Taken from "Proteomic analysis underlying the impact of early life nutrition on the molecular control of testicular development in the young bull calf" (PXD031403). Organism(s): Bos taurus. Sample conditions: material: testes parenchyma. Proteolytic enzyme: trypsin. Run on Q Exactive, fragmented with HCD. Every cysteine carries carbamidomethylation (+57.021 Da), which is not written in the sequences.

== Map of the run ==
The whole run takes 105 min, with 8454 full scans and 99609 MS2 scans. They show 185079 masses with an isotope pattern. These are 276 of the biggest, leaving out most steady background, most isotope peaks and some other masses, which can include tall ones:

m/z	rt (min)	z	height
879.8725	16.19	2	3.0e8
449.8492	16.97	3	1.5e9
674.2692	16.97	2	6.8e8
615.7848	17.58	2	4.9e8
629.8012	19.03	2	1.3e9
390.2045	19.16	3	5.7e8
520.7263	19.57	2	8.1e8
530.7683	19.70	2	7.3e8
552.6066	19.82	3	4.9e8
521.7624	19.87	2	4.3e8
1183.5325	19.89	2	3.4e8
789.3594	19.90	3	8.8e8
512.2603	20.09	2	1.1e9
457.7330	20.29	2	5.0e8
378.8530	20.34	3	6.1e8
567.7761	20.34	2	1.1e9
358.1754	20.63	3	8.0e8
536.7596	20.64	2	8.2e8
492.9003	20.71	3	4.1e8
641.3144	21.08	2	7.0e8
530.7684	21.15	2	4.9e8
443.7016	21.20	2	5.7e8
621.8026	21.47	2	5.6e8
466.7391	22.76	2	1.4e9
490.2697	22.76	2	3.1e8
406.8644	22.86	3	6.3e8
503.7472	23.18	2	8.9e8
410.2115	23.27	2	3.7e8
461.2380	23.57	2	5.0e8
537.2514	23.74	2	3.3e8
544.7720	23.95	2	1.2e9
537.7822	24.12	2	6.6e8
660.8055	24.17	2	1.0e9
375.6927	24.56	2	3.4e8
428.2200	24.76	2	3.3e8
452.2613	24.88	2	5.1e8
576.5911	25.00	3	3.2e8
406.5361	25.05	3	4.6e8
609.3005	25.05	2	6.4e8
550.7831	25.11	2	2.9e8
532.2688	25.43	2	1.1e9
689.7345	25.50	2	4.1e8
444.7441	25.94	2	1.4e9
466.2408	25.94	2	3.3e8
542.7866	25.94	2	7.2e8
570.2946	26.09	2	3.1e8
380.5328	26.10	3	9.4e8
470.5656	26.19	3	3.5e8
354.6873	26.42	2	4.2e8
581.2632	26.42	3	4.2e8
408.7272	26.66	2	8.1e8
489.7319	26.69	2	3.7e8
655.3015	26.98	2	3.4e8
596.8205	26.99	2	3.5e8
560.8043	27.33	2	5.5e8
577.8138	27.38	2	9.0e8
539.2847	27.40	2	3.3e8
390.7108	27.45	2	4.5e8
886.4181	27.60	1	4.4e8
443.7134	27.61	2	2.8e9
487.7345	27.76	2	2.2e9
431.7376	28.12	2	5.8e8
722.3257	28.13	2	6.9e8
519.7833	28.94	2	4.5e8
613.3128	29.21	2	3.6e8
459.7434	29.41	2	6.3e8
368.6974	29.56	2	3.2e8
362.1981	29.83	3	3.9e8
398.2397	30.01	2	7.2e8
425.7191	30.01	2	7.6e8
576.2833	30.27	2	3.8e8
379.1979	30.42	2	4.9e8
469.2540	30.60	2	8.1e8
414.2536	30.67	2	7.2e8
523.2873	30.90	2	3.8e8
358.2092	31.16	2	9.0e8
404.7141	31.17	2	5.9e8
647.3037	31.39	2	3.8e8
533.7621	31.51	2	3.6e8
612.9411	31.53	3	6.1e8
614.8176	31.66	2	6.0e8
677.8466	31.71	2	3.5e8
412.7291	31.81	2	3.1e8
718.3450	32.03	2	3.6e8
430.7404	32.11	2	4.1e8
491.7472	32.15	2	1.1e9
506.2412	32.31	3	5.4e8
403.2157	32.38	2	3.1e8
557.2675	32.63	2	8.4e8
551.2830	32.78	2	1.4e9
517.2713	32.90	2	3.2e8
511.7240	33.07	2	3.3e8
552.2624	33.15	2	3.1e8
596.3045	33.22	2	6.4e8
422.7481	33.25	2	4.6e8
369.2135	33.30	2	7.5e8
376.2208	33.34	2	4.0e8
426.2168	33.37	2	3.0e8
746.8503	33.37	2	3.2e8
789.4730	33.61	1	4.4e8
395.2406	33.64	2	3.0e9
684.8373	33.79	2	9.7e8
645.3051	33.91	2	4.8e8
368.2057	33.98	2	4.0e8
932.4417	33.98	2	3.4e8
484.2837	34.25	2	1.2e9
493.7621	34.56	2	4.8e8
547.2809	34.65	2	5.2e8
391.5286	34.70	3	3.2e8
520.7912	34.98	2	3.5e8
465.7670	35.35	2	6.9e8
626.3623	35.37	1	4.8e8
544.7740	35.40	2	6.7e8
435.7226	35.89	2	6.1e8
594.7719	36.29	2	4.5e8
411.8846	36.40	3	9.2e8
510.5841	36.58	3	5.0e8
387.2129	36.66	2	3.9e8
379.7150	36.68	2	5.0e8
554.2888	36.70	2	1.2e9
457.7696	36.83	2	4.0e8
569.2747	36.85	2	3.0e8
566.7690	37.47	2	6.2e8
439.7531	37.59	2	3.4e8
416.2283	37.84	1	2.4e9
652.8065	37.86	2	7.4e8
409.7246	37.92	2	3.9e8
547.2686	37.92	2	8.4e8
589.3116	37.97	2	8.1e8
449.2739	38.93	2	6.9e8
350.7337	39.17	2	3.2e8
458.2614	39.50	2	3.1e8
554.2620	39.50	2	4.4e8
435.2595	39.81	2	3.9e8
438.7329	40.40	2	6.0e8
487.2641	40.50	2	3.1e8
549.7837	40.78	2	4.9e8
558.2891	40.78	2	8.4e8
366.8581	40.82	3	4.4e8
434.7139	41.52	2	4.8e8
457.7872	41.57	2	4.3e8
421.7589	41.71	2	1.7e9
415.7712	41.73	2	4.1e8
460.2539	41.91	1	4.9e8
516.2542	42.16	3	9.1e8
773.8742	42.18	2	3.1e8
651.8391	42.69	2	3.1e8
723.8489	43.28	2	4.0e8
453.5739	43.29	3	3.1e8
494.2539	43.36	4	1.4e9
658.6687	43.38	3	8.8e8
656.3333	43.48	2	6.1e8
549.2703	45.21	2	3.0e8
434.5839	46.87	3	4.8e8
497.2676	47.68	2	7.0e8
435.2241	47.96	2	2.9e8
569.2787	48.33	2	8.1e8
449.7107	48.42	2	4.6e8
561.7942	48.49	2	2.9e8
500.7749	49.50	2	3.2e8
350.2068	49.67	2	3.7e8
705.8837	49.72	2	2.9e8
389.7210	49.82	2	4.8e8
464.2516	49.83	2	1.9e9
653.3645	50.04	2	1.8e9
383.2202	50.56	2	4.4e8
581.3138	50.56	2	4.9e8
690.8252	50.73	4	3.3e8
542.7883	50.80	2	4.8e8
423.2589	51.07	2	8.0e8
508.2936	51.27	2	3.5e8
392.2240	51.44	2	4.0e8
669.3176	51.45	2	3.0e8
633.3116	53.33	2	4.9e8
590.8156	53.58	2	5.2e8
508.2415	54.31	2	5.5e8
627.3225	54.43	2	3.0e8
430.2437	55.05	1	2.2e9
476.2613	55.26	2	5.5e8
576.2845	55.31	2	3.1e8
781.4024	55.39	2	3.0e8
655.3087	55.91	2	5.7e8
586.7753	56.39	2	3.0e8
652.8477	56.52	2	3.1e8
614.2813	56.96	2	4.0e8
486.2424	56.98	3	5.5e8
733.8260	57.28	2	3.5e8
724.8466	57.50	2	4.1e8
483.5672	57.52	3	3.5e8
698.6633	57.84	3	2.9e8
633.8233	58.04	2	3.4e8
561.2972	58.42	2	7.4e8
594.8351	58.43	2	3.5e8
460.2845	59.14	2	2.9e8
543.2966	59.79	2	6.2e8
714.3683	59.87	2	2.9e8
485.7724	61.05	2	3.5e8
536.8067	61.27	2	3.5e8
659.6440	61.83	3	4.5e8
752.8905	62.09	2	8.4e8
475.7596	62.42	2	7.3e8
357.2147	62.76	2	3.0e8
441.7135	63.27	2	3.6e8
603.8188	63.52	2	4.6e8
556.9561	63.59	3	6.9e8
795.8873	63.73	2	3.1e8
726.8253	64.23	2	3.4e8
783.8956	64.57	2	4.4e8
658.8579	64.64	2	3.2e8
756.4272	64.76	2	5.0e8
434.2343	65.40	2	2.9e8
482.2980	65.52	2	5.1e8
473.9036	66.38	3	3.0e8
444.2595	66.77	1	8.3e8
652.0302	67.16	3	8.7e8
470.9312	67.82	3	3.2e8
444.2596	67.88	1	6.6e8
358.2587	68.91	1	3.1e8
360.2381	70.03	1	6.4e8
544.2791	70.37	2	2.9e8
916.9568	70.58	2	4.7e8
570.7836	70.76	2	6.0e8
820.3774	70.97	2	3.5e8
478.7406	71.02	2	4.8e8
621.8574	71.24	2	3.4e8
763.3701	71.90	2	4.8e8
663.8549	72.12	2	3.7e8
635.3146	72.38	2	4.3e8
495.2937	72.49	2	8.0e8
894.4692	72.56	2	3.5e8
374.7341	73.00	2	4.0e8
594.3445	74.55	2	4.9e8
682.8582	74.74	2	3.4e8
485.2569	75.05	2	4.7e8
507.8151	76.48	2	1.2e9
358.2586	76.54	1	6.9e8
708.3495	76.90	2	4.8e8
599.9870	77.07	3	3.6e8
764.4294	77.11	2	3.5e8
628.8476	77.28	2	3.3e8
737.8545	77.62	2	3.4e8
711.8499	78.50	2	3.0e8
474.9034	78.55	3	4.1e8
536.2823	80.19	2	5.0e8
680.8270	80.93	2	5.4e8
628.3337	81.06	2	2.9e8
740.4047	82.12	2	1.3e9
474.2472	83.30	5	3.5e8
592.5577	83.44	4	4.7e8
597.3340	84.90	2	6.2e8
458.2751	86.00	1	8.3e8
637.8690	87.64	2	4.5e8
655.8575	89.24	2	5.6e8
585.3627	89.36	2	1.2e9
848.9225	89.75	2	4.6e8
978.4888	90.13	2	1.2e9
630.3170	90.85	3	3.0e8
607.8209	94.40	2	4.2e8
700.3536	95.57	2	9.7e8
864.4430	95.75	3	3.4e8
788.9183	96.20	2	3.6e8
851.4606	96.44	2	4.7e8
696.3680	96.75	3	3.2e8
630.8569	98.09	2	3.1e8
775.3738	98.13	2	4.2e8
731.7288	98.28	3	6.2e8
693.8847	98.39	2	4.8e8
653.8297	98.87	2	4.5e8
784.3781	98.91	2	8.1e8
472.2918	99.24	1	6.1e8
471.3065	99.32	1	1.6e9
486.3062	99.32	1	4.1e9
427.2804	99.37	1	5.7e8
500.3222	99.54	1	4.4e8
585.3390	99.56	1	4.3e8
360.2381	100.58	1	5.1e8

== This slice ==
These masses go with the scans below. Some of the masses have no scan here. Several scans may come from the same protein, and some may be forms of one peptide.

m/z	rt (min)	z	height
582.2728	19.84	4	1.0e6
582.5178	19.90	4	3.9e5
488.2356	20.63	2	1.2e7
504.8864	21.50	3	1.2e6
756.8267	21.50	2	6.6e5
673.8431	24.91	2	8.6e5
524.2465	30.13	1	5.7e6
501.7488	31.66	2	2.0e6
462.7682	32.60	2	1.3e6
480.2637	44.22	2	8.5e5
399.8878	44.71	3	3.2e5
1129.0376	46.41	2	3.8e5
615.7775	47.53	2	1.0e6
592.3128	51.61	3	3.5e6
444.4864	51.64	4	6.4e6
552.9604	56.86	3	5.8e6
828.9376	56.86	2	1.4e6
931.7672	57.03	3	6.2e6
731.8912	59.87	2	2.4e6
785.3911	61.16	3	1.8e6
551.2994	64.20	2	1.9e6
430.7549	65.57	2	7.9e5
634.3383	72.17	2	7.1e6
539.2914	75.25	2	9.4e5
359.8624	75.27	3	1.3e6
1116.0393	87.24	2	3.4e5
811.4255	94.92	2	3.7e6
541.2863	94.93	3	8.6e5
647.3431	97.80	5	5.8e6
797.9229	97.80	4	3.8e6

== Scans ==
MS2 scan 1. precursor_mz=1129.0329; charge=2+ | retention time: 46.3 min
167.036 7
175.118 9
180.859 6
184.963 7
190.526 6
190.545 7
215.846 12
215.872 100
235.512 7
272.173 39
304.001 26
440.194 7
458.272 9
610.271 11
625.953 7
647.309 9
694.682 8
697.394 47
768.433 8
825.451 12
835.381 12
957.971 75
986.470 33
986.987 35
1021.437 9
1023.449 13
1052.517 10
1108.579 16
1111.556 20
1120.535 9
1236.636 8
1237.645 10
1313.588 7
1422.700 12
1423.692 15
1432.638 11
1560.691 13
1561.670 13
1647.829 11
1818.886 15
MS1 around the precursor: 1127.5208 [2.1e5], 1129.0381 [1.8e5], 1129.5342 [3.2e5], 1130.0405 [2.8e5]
Best hit: GPM(ox)GPPGPQGEQGPEGAPAASVPR (0.65); else GPMGPP(ox)GPQGEQGPEGAPAASVPR (0.25)
The doubt is over which residue is modified.
Protein: EMILIN-1 (EMILIN1, E1BLS8)
Peak identities for the leading candidate:
y7: 697.394
y2: 272.173
y12: 1108.579
y15 M+1: 1423.692
b17: 1560.691
b9: 835.381
y9: 825.451
y15: 1422.700
b7: 610.271
y17: 1647.829
b15: 1432.638
y13 M+1: 1237.645
y4: 458.272
b11: 1021.437
precursor-NH3(2+): 1120.535
y1: 175.118
y8: 768.433
y13: 1236.636

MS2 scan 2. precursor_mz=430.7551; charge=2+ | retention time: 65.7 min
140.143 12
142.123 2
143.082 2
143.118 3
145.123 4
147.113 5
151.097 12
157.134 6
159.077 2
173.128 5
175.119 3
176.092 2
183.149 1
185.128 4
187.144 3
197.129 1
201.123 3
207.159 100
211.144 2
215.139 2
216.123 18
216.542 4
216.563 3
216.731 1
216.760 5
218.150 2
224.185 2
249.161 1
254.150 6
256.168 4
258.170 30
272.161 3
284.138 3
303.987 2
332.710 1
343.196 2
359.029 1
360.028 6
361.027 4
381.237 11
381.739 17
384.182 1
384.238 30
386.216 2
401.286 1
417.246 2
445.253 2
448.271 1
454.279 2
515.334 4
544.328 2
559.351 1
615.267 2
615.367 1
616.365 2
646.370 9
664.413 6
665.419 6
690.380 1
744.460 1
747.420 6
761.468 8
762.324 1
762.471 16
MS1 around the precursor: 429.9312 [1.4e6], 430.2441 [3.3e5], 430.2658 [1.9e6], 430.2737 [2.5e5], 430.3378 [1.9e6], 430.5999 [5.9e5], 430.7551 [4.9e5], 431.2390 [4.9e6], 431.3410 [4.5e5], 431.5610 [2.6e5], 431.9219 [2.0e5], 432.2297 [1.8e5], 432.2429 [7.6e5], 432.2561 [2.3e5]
Best hit: LTMNLLR (0.90)
Protein: Calcium binding protein 39 like (CAB39L, F1MMV6)
Peak identities:
y4(2+): 258.170
y5: 646.370
y6: 747.420
y4: 515.334
y1: 175.119
a2: 187.144
b2: 215.139
b2-H2O: 197.129
y3: 401.286

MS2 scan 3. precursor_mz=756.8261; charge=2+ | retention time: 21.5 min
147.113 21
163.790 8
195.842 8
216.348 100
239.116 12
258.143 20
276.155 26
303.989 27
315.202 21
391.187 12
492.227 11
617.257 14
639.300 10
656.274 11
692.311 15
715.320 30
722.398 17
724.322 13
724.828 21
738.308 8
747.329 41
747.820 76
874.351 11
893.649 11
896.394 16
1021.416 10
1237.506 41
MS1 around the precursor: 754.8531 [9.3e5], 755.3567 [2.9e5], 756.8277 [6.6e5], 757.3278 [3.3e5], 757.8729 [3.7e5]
Best hit: ERTDDEQFTDEK (0.99)
Protein: Calcium binding protein 39 like (CAB39L, F1MMV6)
Peak identities:
precursor-H2O(2+): 747.820
b10: 1237.506
y2: 276.155
y1: 147.113
y2-H2O: 258.143
y7: 896.394
y11(2+): 692.311
b5: 617.257
y3: 391.187
b7: 874.351
y4: 492.227
y5: 639.300
b8: 1021.416

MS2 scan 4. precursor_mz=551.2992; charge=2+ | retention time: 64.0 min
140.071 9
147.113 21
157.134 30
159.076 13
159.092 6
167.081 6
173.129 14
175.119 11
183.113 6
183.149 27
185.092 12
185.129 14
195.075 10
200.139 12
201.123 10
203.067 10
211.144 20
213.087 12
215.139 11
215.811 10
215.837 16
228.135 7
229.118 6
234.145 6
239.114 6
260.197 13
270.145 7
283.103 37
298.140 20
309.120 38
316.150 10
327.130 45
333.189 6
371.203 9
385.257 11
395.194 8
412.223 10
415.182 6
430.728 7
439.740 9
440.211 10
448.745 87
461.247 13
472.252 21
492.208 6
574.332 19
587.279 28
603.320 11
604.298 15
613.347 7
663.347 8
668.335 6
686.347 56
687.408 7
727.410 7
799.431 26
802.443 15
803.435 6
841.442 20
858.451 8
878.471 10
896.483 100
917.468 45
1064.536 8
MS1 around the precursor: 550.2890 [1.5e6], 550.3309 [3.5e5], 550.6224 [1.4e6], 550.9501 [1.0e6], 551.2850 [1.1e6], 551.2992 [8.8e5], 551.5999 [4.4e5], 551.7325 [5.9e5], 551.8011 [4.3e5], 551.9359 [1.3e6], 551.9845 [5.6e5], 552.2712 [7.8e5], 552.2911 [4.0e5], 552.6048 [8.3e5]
Best hit: ALDDLLQASR (0.99)
Protein: Pentraxin-related protein PTX3 (PTX3, Q0VCG9)
Peak identities:
y8: 917.468
a2: 157.134
y5: 574.332
y7: 802.443
b2: 185.129
y4: 461.247
y1: 175.119
y6: 687.408
b4: 415.182
y3: 333.189

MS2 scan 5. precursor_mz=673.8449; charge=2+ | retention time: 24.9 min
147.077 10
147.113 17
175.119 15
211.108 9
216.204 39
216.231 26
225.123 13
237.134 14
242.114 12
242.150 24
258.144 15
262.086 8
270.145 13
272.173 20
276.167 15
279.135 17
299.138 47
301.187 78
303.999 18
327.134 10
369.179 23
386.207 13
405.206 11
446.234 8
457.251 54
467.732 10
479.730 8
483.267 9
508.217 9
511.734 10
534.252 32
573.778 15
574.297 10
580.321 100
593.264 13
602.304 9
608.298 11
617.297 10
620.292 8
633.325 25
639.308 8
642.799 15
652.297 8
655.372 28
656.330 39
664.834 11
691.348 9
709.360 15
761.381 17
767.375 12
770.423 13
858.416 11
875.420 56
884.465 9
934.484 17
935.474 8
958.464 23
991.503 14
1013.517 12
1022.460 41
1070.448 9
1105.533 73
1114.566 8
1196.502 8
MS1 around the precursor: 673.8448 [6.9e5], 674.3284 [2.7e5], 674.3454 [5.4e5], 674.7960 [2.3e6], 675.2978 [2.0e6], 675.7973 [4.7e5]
Best hit: LQGGGPQEPPNPR (0.99)
Protein: Kinesin light chain (KLC2, Q08DH4)
Peak identities:
y5: 580.321
y11: 1105.533
b2: 242.150
y2: 272.173
y8: 934.484
y6: 709.360
y1: 175.119
y9: 991.503
b2-NH3: 225.123
b8: 767.375
precursor-H2O(2+): 664.834
y12-H2O(2+): 608.298
y12(2+): 617.297
y8(2+): 467.732
y4: 483.267
y6-H2O: 691.348
Looks chimeric with: YYM(ox)NQVEETR, charge 2, m/z 674.80; its peaks: y2 276.167, b2 327.134, y3 405.206, y4 534.252, y5 633.325, y6 761.381, y7 875.420, y8 1022.460

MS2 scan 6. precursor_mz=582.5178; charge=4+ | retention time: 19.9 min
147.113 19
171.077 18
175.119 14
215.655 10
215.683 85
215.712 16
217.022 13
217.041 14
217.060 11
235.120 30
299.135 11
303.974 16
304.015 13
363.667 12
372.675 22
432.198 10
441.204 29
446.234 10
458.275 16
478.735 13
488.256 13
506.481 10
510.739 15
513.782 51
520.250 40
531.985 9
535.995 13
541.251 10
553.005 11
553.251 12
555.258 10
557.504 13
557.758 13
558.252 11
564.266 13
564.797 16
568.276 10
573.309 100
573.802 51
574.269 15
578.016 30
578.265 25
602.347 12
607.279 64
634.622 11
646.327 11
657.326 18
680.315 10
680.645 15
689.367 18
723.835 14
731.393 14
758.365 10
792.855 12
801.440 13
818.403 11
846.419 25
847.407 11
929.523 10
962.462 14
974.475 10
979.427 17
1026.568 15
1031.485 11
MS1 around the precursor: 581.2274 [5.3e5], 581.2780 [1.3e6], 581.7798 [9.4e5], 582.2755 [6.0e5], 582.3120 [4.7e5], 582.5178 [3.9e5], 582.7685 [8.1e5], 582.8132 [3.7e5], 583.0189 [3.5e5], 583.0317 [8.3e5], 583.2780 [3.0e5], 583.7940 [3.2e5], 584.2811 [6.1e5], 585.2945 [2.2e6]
Best hit: VSTHDQ(deam)ELGHLNNHHSGGGSSR (0.70); else VSTHDQELGHLNN(deam)HHSGGGSSR (0.05)
The doubt is over which residue is modified.
Protein: EMILIN-1 (EMILIN1, E1BLS8), if the peptide is right
Peak identities for the leading candidate:
y7: 607.279
y6: 520.250
precursor-H2O(4+): 578.016
y9(2+): 441.204
precursor-NH3(4+): 578.265
y8(2+): 372.675
y19(3+): 680.645
b15(3+): 574.269
b13(2+): 723.835
y1: 175.119
y20(4+): 535.995
b10(2+): 553.251
y8-H2O(2+): 363.667
y13(2+): 680.315
y9-H2O(2+): 432.198

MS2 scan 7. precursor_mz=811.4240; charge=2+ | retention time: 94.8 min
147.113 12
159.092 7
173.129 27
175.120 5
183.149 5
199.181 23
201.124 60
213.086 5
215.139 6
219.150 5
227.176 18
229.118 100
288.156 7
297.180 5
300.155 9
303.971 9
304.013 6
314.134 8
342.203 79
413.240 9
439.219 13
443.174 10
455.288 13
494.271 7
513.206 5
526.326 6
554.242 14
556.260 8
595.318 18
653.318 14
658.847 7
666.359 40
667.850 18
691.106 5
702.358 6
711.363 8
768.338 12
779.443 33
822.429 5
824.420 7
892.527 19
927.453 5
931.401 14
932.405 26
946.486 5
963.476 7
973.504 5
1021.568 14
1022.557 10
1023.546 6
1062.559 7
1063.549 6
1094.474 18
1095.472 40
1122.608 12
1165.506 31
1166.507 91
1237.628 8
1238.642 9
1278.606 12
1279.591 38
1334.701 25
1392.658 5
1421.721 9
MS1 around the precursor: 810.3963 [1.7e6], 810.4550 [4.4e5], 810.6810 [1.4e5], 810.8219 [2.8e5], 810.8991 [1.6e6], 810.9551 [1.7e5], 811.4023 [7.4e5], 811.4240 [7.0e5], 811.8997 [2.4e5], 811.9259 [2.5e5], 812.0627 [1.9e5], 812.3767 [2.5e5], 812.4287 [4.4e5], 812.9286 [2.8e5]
Best hit: SLSPDTELLATFATR (0.99)
Protein: Basement membrane-specific heparan sulfate proteoglycan core protein (LAMA1, F1MEG3)
Peak identities:
b2: 201.124
y6: 666.359
y7: 779.443
a2: 173.129
y12: 1334.701
y8: 892.527
y5: 595.318
y12(2+): 667.850
y9: 1021.568
y10: 1122.608
internal-PDTE: 443.174
y13: 1421.721
y11 M+1: 1238.642
y11: 1237.628
internal-PDTEL: 556.260
internal-PDT: 314.134
y13(2+): 711.363
y4: 494.271
b3: 288.156
y12-H2O(2+): 658.847
y13-H2O(2+): 702.358
y1: 175.120
Looks chimeric with: DLLIAYYDVDYEK, charge 2, m/z 810.40; its peaks: y1 147.113, b2 229.118, b3 342.203, y3 439.219, b4 455.288, b5 526.326, y4 554.242, y5 653.318, y6 768.338, y7 931.401, y8 1094.474, y9 1165.506

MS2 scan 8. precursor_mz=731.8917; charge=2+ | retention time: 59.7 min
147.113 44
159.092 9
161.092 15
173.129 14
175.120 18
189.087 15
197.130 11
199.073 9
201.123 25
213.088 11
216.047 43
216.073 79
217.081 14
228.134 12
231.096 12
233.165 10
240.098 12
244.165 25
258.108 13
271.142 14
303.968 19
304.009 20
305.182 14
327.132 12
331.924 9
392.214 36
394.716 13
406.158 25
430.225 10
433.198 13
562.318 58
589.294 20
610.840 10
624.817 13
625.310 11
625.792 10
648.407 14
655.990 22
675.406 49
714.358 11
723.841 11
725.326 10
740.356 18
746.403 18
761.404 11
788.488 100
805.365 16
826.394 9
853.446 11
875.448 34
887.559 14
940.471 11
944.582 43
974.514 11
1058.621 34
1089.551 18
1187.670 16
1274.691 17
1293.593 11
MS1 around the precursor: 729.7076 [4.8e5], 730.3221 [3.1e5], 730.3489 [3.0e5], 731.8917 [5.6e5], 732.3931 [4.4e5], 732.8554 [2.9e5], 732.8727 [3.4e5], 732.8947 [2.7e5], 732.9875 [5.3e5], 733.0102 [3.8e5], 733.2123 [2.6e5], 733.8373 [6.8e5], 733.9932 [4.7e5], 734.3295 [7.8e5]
Best hit: TSSENGVLLGISSAK (0.99)
Protein: Basement membrane-specific heparan sulfate proteoglycan core protein (LAMA1, F1MEG3)
Peak identities:
y8: 788.488
y6: 562.318
y7: 675.406
y1: 147.113
y10: 944.582
y4: 392.214
y11: 1058.621
y2-NH3: 201.123
y13: 1274.691
y12: 1187.670
b2: 189.087
a2: 161.092
internal-NGV: 271.142
y3: 305.182
internal-SE: 217.081
y9: 887.559
b3-H2O: 258.108
b10-H2O: 940.471
internal-SE-H2O: 199.073

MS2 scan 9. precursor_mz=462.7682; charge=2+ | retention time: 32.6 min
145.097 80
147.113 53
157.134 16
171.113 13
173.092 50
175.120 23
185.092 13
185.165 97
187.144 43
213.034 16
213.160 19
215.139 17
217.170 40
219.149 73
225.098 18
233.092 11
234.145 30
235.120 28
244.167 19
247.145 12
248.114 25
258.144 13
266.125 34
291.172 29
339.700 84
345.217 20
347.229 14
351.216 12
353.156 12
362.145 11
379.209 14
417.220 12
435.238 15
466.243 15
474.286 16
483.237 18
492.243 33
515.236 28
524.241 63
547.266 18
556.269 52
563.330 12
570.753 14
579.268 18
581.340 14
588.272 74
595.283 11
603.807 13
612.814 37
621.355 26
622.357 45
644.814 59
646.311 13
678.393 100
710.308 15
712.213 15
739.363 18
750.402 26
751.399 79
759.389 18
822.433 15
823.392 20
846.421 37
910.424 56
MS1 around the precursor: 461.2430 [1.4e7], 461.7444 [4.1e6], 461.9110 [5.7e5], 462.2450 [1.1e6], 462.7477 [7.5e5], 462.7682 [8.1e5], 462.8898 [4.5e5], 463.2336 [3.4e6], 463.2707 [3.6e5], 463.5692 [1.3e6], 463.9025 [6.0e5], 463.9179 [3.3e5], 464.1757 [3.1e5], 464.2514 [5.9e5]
Best hit: VFPHVTPK (0.99)
Protein: Ceramide transfer protein (CERT1, Q9GKI7)
Peak identities:
y6: 678.393
y6(2+): 339.700
a2: 219.149
y1: 147.113
y5(2+): 291.172
y3: 345.217
y2: 244.167
internal-PHVT: 435.238
y5: 581.340
b2: 247.145
y5-H2O: 563.330

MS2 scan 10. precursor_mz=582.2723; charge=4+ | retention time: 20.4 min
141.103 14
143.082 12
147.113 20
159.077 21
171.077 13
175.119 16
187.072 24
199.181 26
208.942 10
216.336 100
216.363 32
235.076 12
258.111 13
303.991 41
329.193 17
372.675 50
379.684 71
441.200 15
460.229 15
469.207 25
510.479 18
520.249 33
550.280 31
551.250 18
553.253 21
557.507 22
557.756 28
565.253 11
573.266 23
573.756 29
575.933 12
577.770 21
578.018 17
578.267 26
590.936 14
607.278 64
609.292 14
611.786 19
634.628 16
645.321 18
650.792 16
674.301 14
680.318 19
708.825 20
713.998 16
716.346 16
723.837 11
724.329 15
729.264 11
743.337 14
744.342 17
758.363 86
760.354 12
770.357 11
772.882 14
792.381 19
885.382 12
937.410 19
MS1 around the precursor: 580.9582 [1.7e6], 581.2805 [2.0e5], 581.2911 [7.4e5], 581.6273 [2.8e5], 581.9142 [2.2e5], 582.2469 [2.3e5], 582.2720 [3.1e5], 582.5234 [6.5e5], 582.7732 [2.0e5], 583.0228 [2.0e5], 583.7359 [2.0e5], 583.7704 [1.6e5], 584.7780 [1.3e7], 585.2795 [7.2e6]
Best hit: VSTHDQELGHLNNHHSGGGSSR (0.99)
Protein: EMILIN-1 (EMILIN1, E1BLS8)
Peak identities:
y7: 607.278
y8(2+): 372.675
y6: 520.249
y21(4+) M+1: 557.756
precursor-NH3(4+) M+1: 578.267
y21(4+): 557.507
precursor-H2O(4+): 577.770
y14(2+): 708.825
y12(2+): 611.786
y13(2+): 680.318
precursor-NH3(4+): 578.018
y8: 744.342
y1: 175.119
y20(3+): 713.998
y18(3+): 634.628
y9(2+): 441.200
b11(2+): 609.292

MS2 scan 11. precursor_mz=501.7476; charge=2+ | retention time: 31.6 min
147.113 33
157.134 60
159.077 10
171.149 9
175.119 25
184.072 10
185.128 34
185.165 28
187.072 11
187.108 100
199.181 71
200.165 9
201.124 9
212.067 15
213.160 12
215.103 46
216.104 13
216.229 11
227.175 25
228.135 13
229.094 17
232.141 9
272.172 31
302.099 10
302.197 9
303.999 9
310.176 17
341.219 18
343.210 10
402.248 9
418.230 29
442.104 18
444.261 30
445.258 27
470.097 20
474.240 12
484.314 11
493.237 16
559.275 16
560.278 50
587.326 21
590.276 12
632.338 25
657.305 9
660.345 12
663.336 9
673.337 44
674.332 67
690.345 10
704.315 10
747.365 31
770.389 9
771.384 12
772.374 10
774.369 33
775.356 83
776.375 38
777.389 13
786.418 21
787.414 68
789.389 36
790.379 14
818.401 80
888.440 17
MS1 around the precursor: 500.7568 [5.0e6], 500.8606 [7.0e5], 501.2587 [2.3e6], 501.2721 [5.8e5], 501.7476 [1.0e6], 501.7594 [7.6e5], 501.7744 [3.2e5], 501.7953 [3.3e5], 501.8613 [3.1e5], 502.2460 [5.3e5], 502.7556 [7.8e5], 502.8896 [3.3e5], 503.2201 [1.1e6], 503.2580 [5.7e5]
Best hit: NNTLSYYK (0.90)
Protein: Ceramide transfer protein (CERT1, Q9GKI7)
Peak identities:
y4: 560.278
y1: 147.113
y2: 310.176
y7: 888.440
b2: 229.094
precursor-NH3(2+): 493.237
b2-NH3: 212.067

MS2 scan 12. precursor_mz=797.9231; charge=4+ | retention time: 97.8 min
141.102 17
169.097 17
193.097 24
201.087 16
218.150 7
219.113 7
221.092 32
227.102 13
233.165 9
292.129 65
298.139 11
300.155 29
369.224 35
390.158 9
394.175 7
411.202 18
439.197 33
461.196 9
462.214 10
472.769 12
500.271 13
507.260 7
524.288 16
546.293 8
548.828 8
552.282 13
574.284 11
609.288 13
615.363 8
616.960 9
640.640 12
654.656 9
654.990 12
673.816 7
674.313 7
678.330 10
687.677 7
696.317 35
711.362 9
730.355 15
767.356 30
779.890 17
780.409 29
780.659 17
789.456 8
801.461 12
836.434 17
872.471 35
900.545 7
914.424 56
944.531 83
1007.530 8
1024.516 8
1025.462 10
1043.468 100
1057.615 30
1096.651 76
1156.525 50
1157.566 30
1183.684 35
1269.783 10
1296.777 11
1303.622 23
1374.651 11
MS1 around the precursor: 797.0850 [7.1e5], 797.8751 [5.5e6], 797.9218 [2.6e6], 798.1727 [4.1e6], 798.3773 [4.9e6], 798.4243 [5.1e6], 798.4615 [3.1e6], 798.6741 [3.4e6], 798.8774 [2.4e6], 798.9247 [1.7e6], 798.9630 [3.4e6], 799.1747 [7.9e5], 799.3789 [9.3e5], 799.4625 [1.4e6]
Best hit: APEYIPNAHQFGLAEGSHLVLPFNQLAVR (0.90)
Protein: Basement membrane-specific heparan sulfate proteoglycan core protein (LAMA1, F1MEG3)
Peak identities:
y8: 944.531
y24(3+): 872.471
y9: 1057.615
a2: 141.102
b2: 169.097
b18(3+): 640.640
y8(2+): 472.769
b5: 574.284
b3: 298.139
b19(3+): 678.330
b20(3+): 711.362
y27(3+): 1007.530
a5: 546.293
Looks chimeric with: GYAFIEFASFEDAK, charge 2, m/z 797.88; its peaks: y2 218.150, b2 221.092, b3 292.129, b4 439.197, b5 552.282, y5 609.288, y6 696.317, y7 767.356, y8 914.424, y9 1043.468, y11 1303.622, y12 1374.651

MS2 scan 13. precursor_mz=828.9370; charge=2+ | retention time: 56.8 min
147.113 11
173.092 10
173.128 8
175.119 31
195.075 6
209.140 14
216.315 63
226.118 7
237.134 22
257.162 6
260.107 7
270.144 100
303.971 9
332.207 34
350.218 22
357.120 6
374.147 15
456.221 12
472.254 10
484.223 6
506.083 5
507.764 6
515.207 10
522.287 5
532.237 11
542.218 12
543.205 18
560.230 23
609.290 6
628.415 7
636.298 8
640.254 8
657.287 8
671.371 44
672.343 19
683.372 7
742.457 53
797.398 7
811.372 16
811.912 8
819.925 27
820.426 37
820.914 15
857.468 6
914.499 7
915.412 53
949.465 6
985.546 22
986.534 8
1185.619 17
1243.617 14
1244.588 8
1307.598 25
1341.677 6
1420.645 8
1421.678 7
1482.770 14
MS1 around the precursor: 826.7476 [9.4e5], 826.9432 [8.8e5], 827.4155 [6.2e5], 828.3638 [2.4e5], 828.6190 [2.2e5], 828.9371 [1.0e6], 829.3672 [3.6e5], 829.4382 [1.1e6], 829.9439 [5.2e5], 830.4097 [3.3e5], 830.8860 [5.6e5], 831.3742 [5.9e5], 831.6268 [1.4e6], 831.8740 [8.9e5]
Best hit: SLDRAEAGDNLGALVR (0.99)
Protein: Elongation factor Tu, mitochondrial (TUFM, P49410)
Peak identities:
b9: 915.412
y7: 742.457
y13(2+): 671.371
precursor-NH3(2+): 820.426
y1: 175.119
precursor-H2O(2+): 819.925
y10: 985.546
b6: 672.343
y12: 1185.619
b15: 1482.770
b4: 472.254
a2: 173.128
y9: 914.499
y6: 628.415
y8: 857.468
y2-NH3: 257.162

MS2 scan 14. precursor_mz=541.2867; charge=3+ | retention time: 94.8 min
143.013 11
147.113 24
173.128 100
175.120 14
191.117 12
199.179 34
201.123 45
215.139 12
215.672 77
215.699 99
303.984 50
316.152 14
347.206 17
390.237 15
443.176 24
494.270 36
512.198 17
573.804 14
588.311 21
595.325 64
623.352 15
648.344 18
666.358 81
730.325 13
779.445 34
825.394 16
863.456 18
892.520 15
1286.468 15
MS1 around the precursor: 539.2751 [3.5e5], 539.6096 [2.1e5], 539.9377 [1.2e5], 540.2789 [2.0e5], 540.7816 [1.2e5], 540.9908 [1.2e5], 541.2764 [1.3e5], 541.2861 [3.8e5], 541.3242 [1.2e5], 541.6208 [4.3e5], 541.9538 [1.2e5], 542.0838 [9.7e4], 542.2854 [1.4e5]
Same neutral mass as scan 7, in a different charge state and at about the same time. The peaks in common include scan 7's b2, y1, y4, y5, y6, y7 and y8.
Best hit: SLSPDTELLATFATR (0.99)
Protein: Basement membrane-specific heparan sulfate proteoglycan core protein (LAMA1, F1MEG3)
Peak identities:
a2: 173.128
y6: 666.358
y5: 595.325
b2: 201.123
y4: 494.270
y7: 779.445
internal-PDTE: 443.176
y6-H2O: 648.344
y3: 347.206
b8-H2O: 825.394
y8: 892.520
y1: 175.120
b7: 730.325

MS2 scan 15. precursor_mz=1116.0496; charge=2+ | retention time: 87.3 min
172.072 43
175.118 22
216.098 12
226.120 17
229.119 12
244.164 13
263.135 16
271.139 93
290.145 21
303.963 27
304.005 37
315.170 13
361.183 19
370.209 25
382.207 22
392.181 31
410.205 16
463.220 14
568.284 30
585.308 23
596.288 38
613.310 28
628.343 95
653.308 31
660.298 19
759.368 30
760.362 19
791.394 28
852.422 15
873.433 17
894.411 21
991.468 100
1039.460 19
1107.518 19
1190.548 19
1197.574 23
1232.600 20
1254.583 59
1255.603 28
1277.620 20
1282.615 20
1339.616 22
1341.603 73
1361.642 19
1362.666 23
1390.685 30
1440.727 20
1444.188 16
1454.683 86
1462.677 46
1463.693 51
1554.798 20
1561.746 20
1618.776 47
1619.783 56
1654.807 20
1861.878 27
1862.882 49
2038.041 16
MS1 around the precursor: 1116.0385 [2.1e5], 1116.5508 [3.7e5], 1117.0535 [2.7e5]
Best hit: GNVVGWGVTEIQPHGGAQYVY (0.98)
Protein: Pentraxin-related protein PTX3 (PTX3, Q0VCG9)
Peak identities:
y9: 991.468
b3: 271.139
y15 M+1: 1619.783
y13 M+1: 1463.693
y17 M+1: 1862.882
y15: 1618.776
y13: 1462.677
b2: 172.072
b6-NH3: 596.288
b7-NH3: 653.308
b6: 613.310
y17: 1861.878
b4: 370.209
a6: 585.308
y8: 894.411
y14: 1561.746
y11: 1232.600
y12: 1361.642
precursor-NH3(2+): 1107.518
b5-NH3: 410.205
b9-H2O: 852.422

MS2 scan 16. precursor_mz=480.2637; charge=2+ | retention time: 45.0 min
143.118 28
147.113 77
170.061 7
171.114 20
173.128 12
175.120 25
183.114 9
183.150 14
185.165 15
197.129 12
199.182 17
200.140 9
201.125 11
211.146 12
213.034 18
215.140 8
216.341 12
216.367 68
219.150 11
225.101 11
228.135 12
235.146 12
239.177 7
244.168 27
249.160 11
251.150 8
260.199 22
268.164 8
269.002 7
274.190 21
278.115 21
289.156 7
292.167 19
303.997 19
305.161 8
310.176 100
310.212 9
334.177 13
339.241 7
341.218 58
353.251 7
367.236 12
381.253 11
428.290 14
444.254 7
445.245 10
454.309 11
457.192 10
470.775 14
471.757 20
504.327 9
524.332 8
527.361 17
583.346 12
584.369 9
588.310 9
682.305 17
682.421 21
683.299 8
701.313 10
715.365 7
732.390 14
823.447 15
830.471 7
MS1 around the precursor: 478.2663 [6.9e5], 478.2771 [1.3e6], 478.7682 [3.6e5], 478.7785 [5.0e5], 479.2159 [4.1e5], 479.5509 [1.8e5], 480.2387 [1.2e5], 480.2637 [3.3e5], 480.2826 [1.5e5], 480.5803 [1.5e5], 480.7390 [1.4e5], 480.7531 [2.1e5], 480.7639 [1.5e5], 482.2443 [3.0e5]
Best hit: GGYVELPPK (0.99)
Protein: Basement membrane-specific heparan sulfate proteoglycan core protein (LAMA1, F1MEG3)
Peak identities:
y1: 147.113
y3: 341.218
y2: 244.168
b3: 278.115
y6: 682.421
precursor-NH3(2+): 471.757
y5: 583.346
y4: 454.309

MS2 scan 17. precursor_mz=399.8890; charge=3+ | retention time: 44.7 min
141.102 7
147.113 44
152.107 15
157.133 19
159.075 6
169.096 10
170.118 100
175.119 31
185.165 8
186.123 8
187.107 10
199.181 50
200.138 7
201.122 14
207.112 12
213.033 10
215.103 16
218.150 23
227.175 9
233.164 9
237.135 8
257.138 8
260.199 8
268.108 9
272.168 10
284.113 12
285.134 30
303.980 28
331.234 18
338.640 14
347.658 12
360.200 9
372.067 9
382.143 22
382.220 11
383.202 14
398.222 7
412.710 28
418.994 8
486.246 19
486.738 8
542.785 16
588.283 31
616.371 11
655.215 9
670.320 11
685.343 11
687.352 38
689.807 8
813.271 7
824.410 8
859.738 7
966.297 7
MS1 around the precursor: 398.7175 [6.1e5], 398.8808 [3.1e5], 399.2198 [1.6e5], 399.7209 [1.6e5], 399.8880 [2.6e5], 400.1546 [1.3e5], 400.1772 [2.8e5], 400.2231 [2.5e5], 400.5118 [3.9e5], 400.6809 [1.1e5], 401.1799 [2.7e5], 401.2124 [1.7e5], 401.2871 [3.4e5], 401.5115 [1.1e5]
Best hit: LLFHVNNGAGR (0.99)
Protein: Basement membrane-specific heparan sulfate proteoglycan core protein (LAMA1, F1MEG3)
Peak identities:
a2: 199.181
y7: 687.352
y6: 588.283
y1: 175.119
y8(2+): 412.710
y9(2+): 486.246
y10(2+): 542.785
y7-NH3: 670.320
y4: 360.200
b2: 227.175
y8: 824.410

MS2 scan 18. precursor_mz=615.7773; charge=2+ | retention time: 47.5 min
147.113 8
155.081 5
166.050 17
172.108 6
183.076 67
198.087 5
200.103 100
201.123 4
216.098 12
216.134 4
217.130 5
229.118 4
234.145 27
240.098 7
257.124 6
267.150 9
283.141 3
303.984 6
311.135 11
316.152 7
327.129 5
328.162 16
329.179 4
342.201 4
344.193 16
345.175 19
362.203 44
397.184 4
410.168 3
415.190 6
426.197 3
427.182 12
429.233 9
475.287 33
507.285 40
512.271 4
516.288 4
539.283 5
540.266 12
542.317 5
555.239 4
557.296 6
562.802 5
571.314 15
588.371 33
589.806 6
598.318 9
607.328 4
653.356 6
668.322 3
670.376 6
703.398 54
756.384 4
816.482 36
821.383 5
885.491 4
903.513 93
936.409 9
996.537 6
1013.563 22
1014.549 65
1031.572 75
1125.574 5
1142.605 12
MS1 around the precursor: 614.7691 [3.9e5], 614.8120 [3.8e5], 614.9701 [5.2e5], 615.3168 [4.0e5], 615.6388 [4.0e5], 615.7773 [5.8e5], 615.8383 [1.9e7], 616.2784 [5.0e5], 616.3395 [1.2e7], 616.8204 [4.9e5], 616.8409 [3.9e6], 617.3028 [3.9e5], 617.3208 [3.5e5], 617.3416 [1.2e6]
Best hit: FFDACADAVSK (0.90)
Protein: Ceramide transfer protein (CERT1, Q9GKI7)
Peak identities:
y2: 234.145
a2: 267.150
y9: 936.409
y1: 147.113
y8: 821.383
y2-H2O: 216.134
b3: 410.168
Looks chimeric with: AQQSLDLIQSK, charge 2, m/z 615.84; its peaks: b2 200.103, b3 328.162, y3 362.203, b4 415.190, y4 475.287, y5 588.371, y6 703.398, b7 756.384, y7 816.482, y8 903.513, y9 1031.572

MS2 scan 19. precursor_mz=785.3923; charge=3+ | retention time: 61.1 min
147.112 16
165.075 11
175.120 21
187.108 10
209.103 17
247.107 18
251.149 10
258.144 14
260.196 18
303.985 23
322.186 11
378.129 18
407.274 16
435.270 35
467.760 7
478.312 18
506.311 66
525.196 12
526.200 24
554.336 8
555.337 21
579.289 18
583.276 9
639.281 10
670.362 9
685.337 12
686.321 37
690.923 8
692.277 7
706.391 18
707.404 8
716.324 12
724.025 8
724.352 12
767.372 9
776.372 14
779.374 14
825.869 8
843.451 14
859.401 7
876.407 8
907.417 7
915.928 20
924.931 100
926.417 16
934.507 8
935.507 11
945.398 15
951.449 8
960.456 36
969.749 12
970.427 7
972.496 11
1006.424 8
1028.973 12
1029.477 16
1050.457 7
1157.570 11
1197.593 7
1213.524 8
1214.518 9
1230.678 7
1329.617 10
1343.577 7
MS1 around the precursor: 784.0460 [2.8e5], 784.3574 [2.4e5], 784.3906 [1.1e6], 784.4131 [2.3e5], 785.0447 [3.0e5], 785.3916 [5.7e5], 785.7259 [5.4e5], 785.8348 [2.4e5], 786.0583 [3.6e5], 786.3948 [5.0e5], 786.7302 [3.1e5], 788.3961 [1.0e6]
Best hit: ALLHAPTGTYGDGQEHSISMIR (0.99)
Protein: Basement membrane-specific heparan sulfate proteoglycan core protein (LAMA1, F1MEG3)
Peak identities:
b18(2+): 924.931
b5: 506.311
y19(3+): 686.321
y18(2+): 960.456
b4: 435.270
y1: 175.120
b18-H2O(2+): 915.928
a5: 478.312
y6: 706.391
y10(2+): 579.289
internal-HA: 209.103
y19(2+) M+1: 1029.477
a4: 407.274
precursor-H2O(3+): 779.374
y7: 843.451
y19(2+): 1028.973
y8: 972.496
internal-LHA: 322.186
y10: 1157.570
internal-LH: 251.149
y12: 1329.617
y15(2+): 825.869
y18-H2O(2+): 951.449
y16(2+): 876.407
b17-H2O(2+): 859.401
b12: 1197.593

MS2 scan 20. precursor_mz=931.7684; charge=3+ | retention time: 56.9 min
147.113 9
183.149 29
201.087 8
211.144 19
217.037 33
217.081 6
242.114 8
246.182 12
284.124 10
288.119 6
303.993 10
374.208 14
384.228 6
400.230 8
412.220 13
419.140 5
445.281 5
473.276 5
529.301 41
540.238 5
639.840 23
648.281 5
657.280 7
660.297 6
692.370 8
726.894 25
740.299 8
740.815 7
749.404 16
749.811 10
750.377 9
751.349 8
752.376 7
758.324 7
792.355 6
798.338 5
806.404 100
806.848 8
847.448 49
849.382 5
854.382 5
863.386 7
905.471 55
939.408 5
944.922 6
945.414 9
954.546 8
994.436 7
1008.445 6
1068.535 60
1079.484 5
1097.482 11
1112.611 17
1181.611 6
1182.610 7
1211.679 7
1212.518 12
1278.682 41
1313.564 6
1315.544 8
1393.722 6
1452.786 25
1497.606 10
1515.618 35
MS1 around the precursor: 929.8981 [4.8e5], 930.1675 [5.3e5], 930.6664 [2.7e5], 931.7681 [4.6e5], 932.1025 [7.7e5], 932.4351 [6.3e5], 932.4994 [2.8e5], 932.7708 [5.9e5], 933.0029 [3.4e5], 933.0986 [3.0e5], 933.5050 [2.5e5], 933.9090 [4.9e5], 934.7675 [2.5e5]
Best hit: AESPHTQSTSADTSDPIYVGGYPADVK (0.99)
Protein: Basement membrane-specific heparan sulfate proteoglycan core protein (LAMA1, F1MEG3)
Peak identities:
y8: 806.404
y10: 1068.535
y9: 905.471
y12: 1278.682
y5: 529.301
b15: 1515.618
internal-PI-CO: 183.149
y12(2+): 639.840
internal-PI: 211.144
internal-PIY: 374.208
b12: 1212.518
y2: 246.182
b11: 1097.482
b15-H2O: 1497.606
internal-PAD: 284.124
b15-NH3(2+): 749.811
y1: 147.113
b16(2+): 806.848
b7: 751.349
y6: 692.370
b2: 201.087
b19(2+): 994.436
b17(2+): 863.386
b13(2+): 657.280
b15(2+): 758.324
y11 M+1: 1182.610
y13: 1393.722
internal-ES: 217.081
b10-H2O: 1008.445
b3: 288.119
b13: 1313.564
y11: 1181.611
b18(2+): 944.922
b17-H2O(2+): 854.382
b9: 939.408
b11-H2O(2+): 540.238
b16-NH3(2+): 798.338
internal-DTSD: 419.140
b13-H2O(2+): 648.281
internal-PIYV: 473.276
b11-H2O: 1079.484

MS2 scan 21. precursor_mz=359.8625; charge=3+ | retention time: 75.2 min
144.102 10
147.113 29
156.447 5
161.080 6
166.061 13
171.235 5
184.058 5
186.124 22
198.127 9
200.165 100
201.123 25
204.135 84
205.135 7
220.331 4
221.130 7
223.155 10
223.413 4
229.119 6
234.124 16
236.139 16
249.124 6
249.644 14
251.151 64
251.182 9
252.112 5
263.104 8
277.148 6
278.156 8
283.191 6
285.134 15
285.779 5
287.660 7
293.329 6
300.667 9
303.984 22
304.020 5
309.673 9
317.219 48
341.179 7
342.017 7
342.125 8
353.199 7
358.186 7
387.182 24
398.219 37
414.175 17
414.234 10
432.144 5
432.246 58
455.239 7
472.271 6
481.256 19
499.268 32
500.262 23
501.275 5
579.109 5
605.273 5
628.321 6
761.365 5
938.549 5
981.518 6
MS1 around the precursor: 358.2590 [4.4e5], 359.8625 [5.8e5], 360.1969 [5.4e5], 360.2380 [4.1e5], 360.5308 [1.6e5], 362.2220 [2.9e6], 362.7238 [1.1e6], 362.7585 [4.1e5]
Best hit: LHFTFDLGK (0.99)
Protein: Basement membrane-specific heparan sulfate proteoglycan core protein (LAMA1, F1MEG3)
Peak identities:
y2: 204.135
b2: 251.151
y4: 432.246
y3: 317.219
b3: 398.219
b4: 499.268
y1: 147.113
internal-DL-CO: 201.123
y2-H2O: 186.124
b4-H2O: 481.256
internal-HF: 285.134
a2: 223.155
y4-H2O: 414.234
internal-FD: 263.104
internal-FT-CO: 221.130
internal-DL: 229.119
internal-FT: 249.124
b5-H2O: 628.321
b6: 761.365

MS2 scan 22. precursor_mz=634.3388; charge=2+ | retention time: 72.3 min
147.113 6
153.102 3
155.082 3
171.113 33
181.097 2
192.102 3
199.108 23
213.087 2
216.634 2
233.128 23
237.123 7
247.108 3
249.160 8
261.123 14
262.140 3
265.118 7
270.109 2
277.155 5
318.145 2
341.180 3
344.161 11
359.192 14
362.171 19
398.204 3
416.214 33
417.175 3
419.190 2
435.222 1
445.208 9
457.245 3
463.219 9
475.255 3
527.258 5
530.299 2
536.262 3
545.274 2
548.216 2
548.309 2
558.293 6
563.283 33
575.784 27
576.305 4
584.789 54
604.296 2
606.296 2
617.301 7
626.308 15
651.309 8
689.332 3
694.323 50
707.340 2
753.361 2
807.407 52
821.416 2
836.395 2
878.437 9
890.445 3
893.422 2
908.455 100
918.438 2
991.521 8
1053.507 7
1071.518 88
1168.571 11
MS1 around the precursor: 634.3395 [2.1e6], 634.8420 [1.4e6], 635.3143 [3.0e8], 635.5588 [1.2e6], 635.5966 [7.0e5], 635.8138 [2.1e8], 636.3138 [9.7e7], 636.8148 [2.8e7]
Best hit: LYLGGLPSEYR (0.90)
Protein: Basement membrane-specific heparan sulfate proteoglycan core protein (LAMA1, F1MEG3)
Peak identities:
y8: 878.437
y5: 651.309
y9: 991.521
a2: 249.160
b2: 277.155
y7: 821.416
Looks chimeric with: TPYTIMFGPDK, charge 2, m/z 635.31; its peaks: y1 147.113, b2 199.108, y2 262.140, y3 359.192, b3 362.171, y4 416.214, b4 463.219, y5 563.283, b5 576.305, y6 694.323, b6 707.340, y7 807.407, y8 908.455, y9 1071.518, y10 1168.571

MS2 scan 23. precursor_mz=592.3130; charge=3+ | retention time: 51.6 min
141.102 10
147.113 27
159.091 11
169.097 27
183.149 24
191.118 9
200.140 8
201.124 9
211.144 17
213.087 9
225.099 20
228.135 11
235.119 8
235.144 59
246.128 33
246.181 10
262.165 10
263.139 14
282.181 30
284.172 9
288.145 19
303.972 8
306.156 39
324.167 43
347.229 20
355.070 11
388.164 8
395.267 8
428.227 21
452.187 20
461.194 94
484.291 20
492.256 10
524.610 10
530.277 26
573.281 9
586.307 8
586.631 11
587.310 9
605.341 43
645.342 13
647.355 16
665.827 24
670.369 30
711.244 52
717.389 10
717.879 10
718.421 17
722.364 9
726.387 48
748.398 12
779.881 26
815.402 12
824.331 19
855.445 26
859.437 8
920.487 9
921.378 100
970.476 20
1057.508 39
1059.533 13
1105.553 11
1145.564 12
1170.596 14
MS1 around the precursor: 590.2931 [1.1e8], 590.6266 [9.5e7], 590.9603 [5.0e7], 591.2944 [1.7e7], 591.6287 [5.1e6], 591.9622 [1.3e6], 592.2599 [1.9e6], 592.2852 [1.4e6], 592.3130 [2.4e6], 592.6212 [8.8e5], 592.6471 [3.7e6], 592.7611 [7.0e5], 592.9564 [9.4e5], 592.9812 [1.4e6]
Best hit: VSHPALLSDGQWHTVK (0.99)
Protein: Basement membrane-specific heparan sulfate proteoglycan core protein (LAMA1, F1MEG3)
Peak identities:
y13(2+): 726.387
b6: 605.341
b3: 324.167
y9: 1057.508
b3-H2O: 306.156
internal-PAL: 282.181
y5: 670.369
y1: 147.113
b2-H2O: 169.097
y14(3+): 530.277
y7: 855.445
y7(2+): 428.227
y4: 484.291
y8: 970.476
y3: 347.229
b7: 718.421
y10: 1170.596
imm(W): 159.091
precursor-NH3(3+): 586.631
b11: 1105.553
y13-NH3(2+): 717.879
b5: 492.256
y13-H2O(2+): 717.389
y2: 246.181
b9: 920.487
internal-PALL: 395.267
precursor-H2O(3+): 586.307
Looks chimeric with: CINLEPDNATTYVHK, charge 3, m/z 592.29; its peaks: y2 284.172, b3 388.164, y5 647.355, y6 748.398, y10 1145.564

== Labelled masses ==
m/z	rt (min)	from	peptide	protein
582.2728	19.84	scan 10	VSTHDQELGHLNNHHSGGGSSR	EMILIN1
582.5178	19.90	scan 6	VSTHDQ(deam)ELGHLNNHHSGGGSSR (uncertain)	EMILIN1, if the peptide is right
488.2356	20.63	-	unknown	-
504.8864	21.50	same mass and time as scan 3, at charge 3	ERTDDEQFTDEK	CAB39L
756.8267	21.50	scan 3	ERTDDEQFTDEK	CAB39L
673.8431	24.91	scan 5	LQGGGPQEPPNPR	KLC2
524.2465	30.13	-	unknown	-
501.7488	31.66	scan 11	NNTLSYYK	CERT1
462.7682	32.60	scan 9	VFPHVTPK	CERT1
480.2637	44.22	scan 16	GGYVELPPK	LAMA1
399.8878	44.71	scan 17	LLFHVNNGAGR	LAMA1
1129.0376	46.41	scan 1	GPM(ox)GPPGPQGEQGPEGAPAASVPR (site uncertain)	EMILIN1
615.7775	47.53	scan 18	FFDACADAVSK	CERT1
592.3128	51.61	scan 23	VSHPALLSDGQWHTVK	LAMA1
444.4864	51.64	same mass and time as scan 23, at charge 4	VSHPALLSDGQWHTVK	LAMA1
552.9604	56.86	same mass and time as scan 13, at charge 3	SLDRAEAGDNLGALVR	TUFM
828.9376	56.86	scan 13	SLDRAEAGDNLGALVR	TUFM
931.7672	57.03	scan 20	AESPHTQSTSADTSDPIYVGGYPADVK	LAMA1
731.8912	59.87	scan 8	TSSENGVLLGISSAK	LAMA1
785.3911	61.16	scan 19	ALLHAPTGTYGDGQEHSISMIR	LAMA1
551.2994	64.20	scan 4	ALDDLLQASR	PTX3
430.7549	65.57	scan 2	LTMNLLR	CAB39L
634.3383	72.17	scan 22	LYLGGLPSEYR	LAMA1
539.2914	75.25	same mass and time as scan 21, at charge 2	LHFTFDLGK	LAMA1
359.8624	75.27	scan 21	LHFTFDLGK	LAMA1
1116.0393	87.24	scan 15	GNVVGWGVTEIQPHGGAQYVY	PTX3
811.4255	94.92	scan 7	SLSPDTELLATFATR	LAMA1
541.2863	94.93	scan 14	SLSPDTELLATFATR	LAMA1
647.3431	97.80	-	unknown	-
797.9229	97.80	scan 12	APEYIPNAHQFGLAEGSHLVLPFNQLAVR	LAMA1

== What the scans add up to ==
- Scans 1 and 10: 2 peptides of EMILIN-1 (EMILIN1, E1BLS8). These scans cover residues 264-285 and 857-880 of its 1026 residues. Scan 6 may belong here too.
- Scans 2 and 3: 2 peptides of Calcium binding protein 39 like (CAB39L, F1MMV6). These scans cover residues 287-293 and 341-352 of its 367 residues.
- Scans 4 and 15: 2 peptides of Pentraxin-related protein PTX3 (PTX3, Q0VCG9). These scans cover residues 116-125 and 362-382 of its 382 residues.
- Scans 7, 8, 12, 14, 16, 17, 19, 20, 21, 22 and 23: 10 peptides of Basement membrane-specific heparan sulfate proteoglycan core protein (LAMA1, F1MEG3). These scans cover residues 2498-2521, 2572-2593, 2720-2748, 2787-2795, 2800-2815, 2850-2860, 2936-2950, 2963-2973 and 3014-3040 of its 3089 residues.
- Scans 9, 11 and 18: 3 peptides of Ceramide transfer protein (CERT1, Q9GKI7). These scans cover residues 49-56, 181-191 and 227-234 of its 624 residues.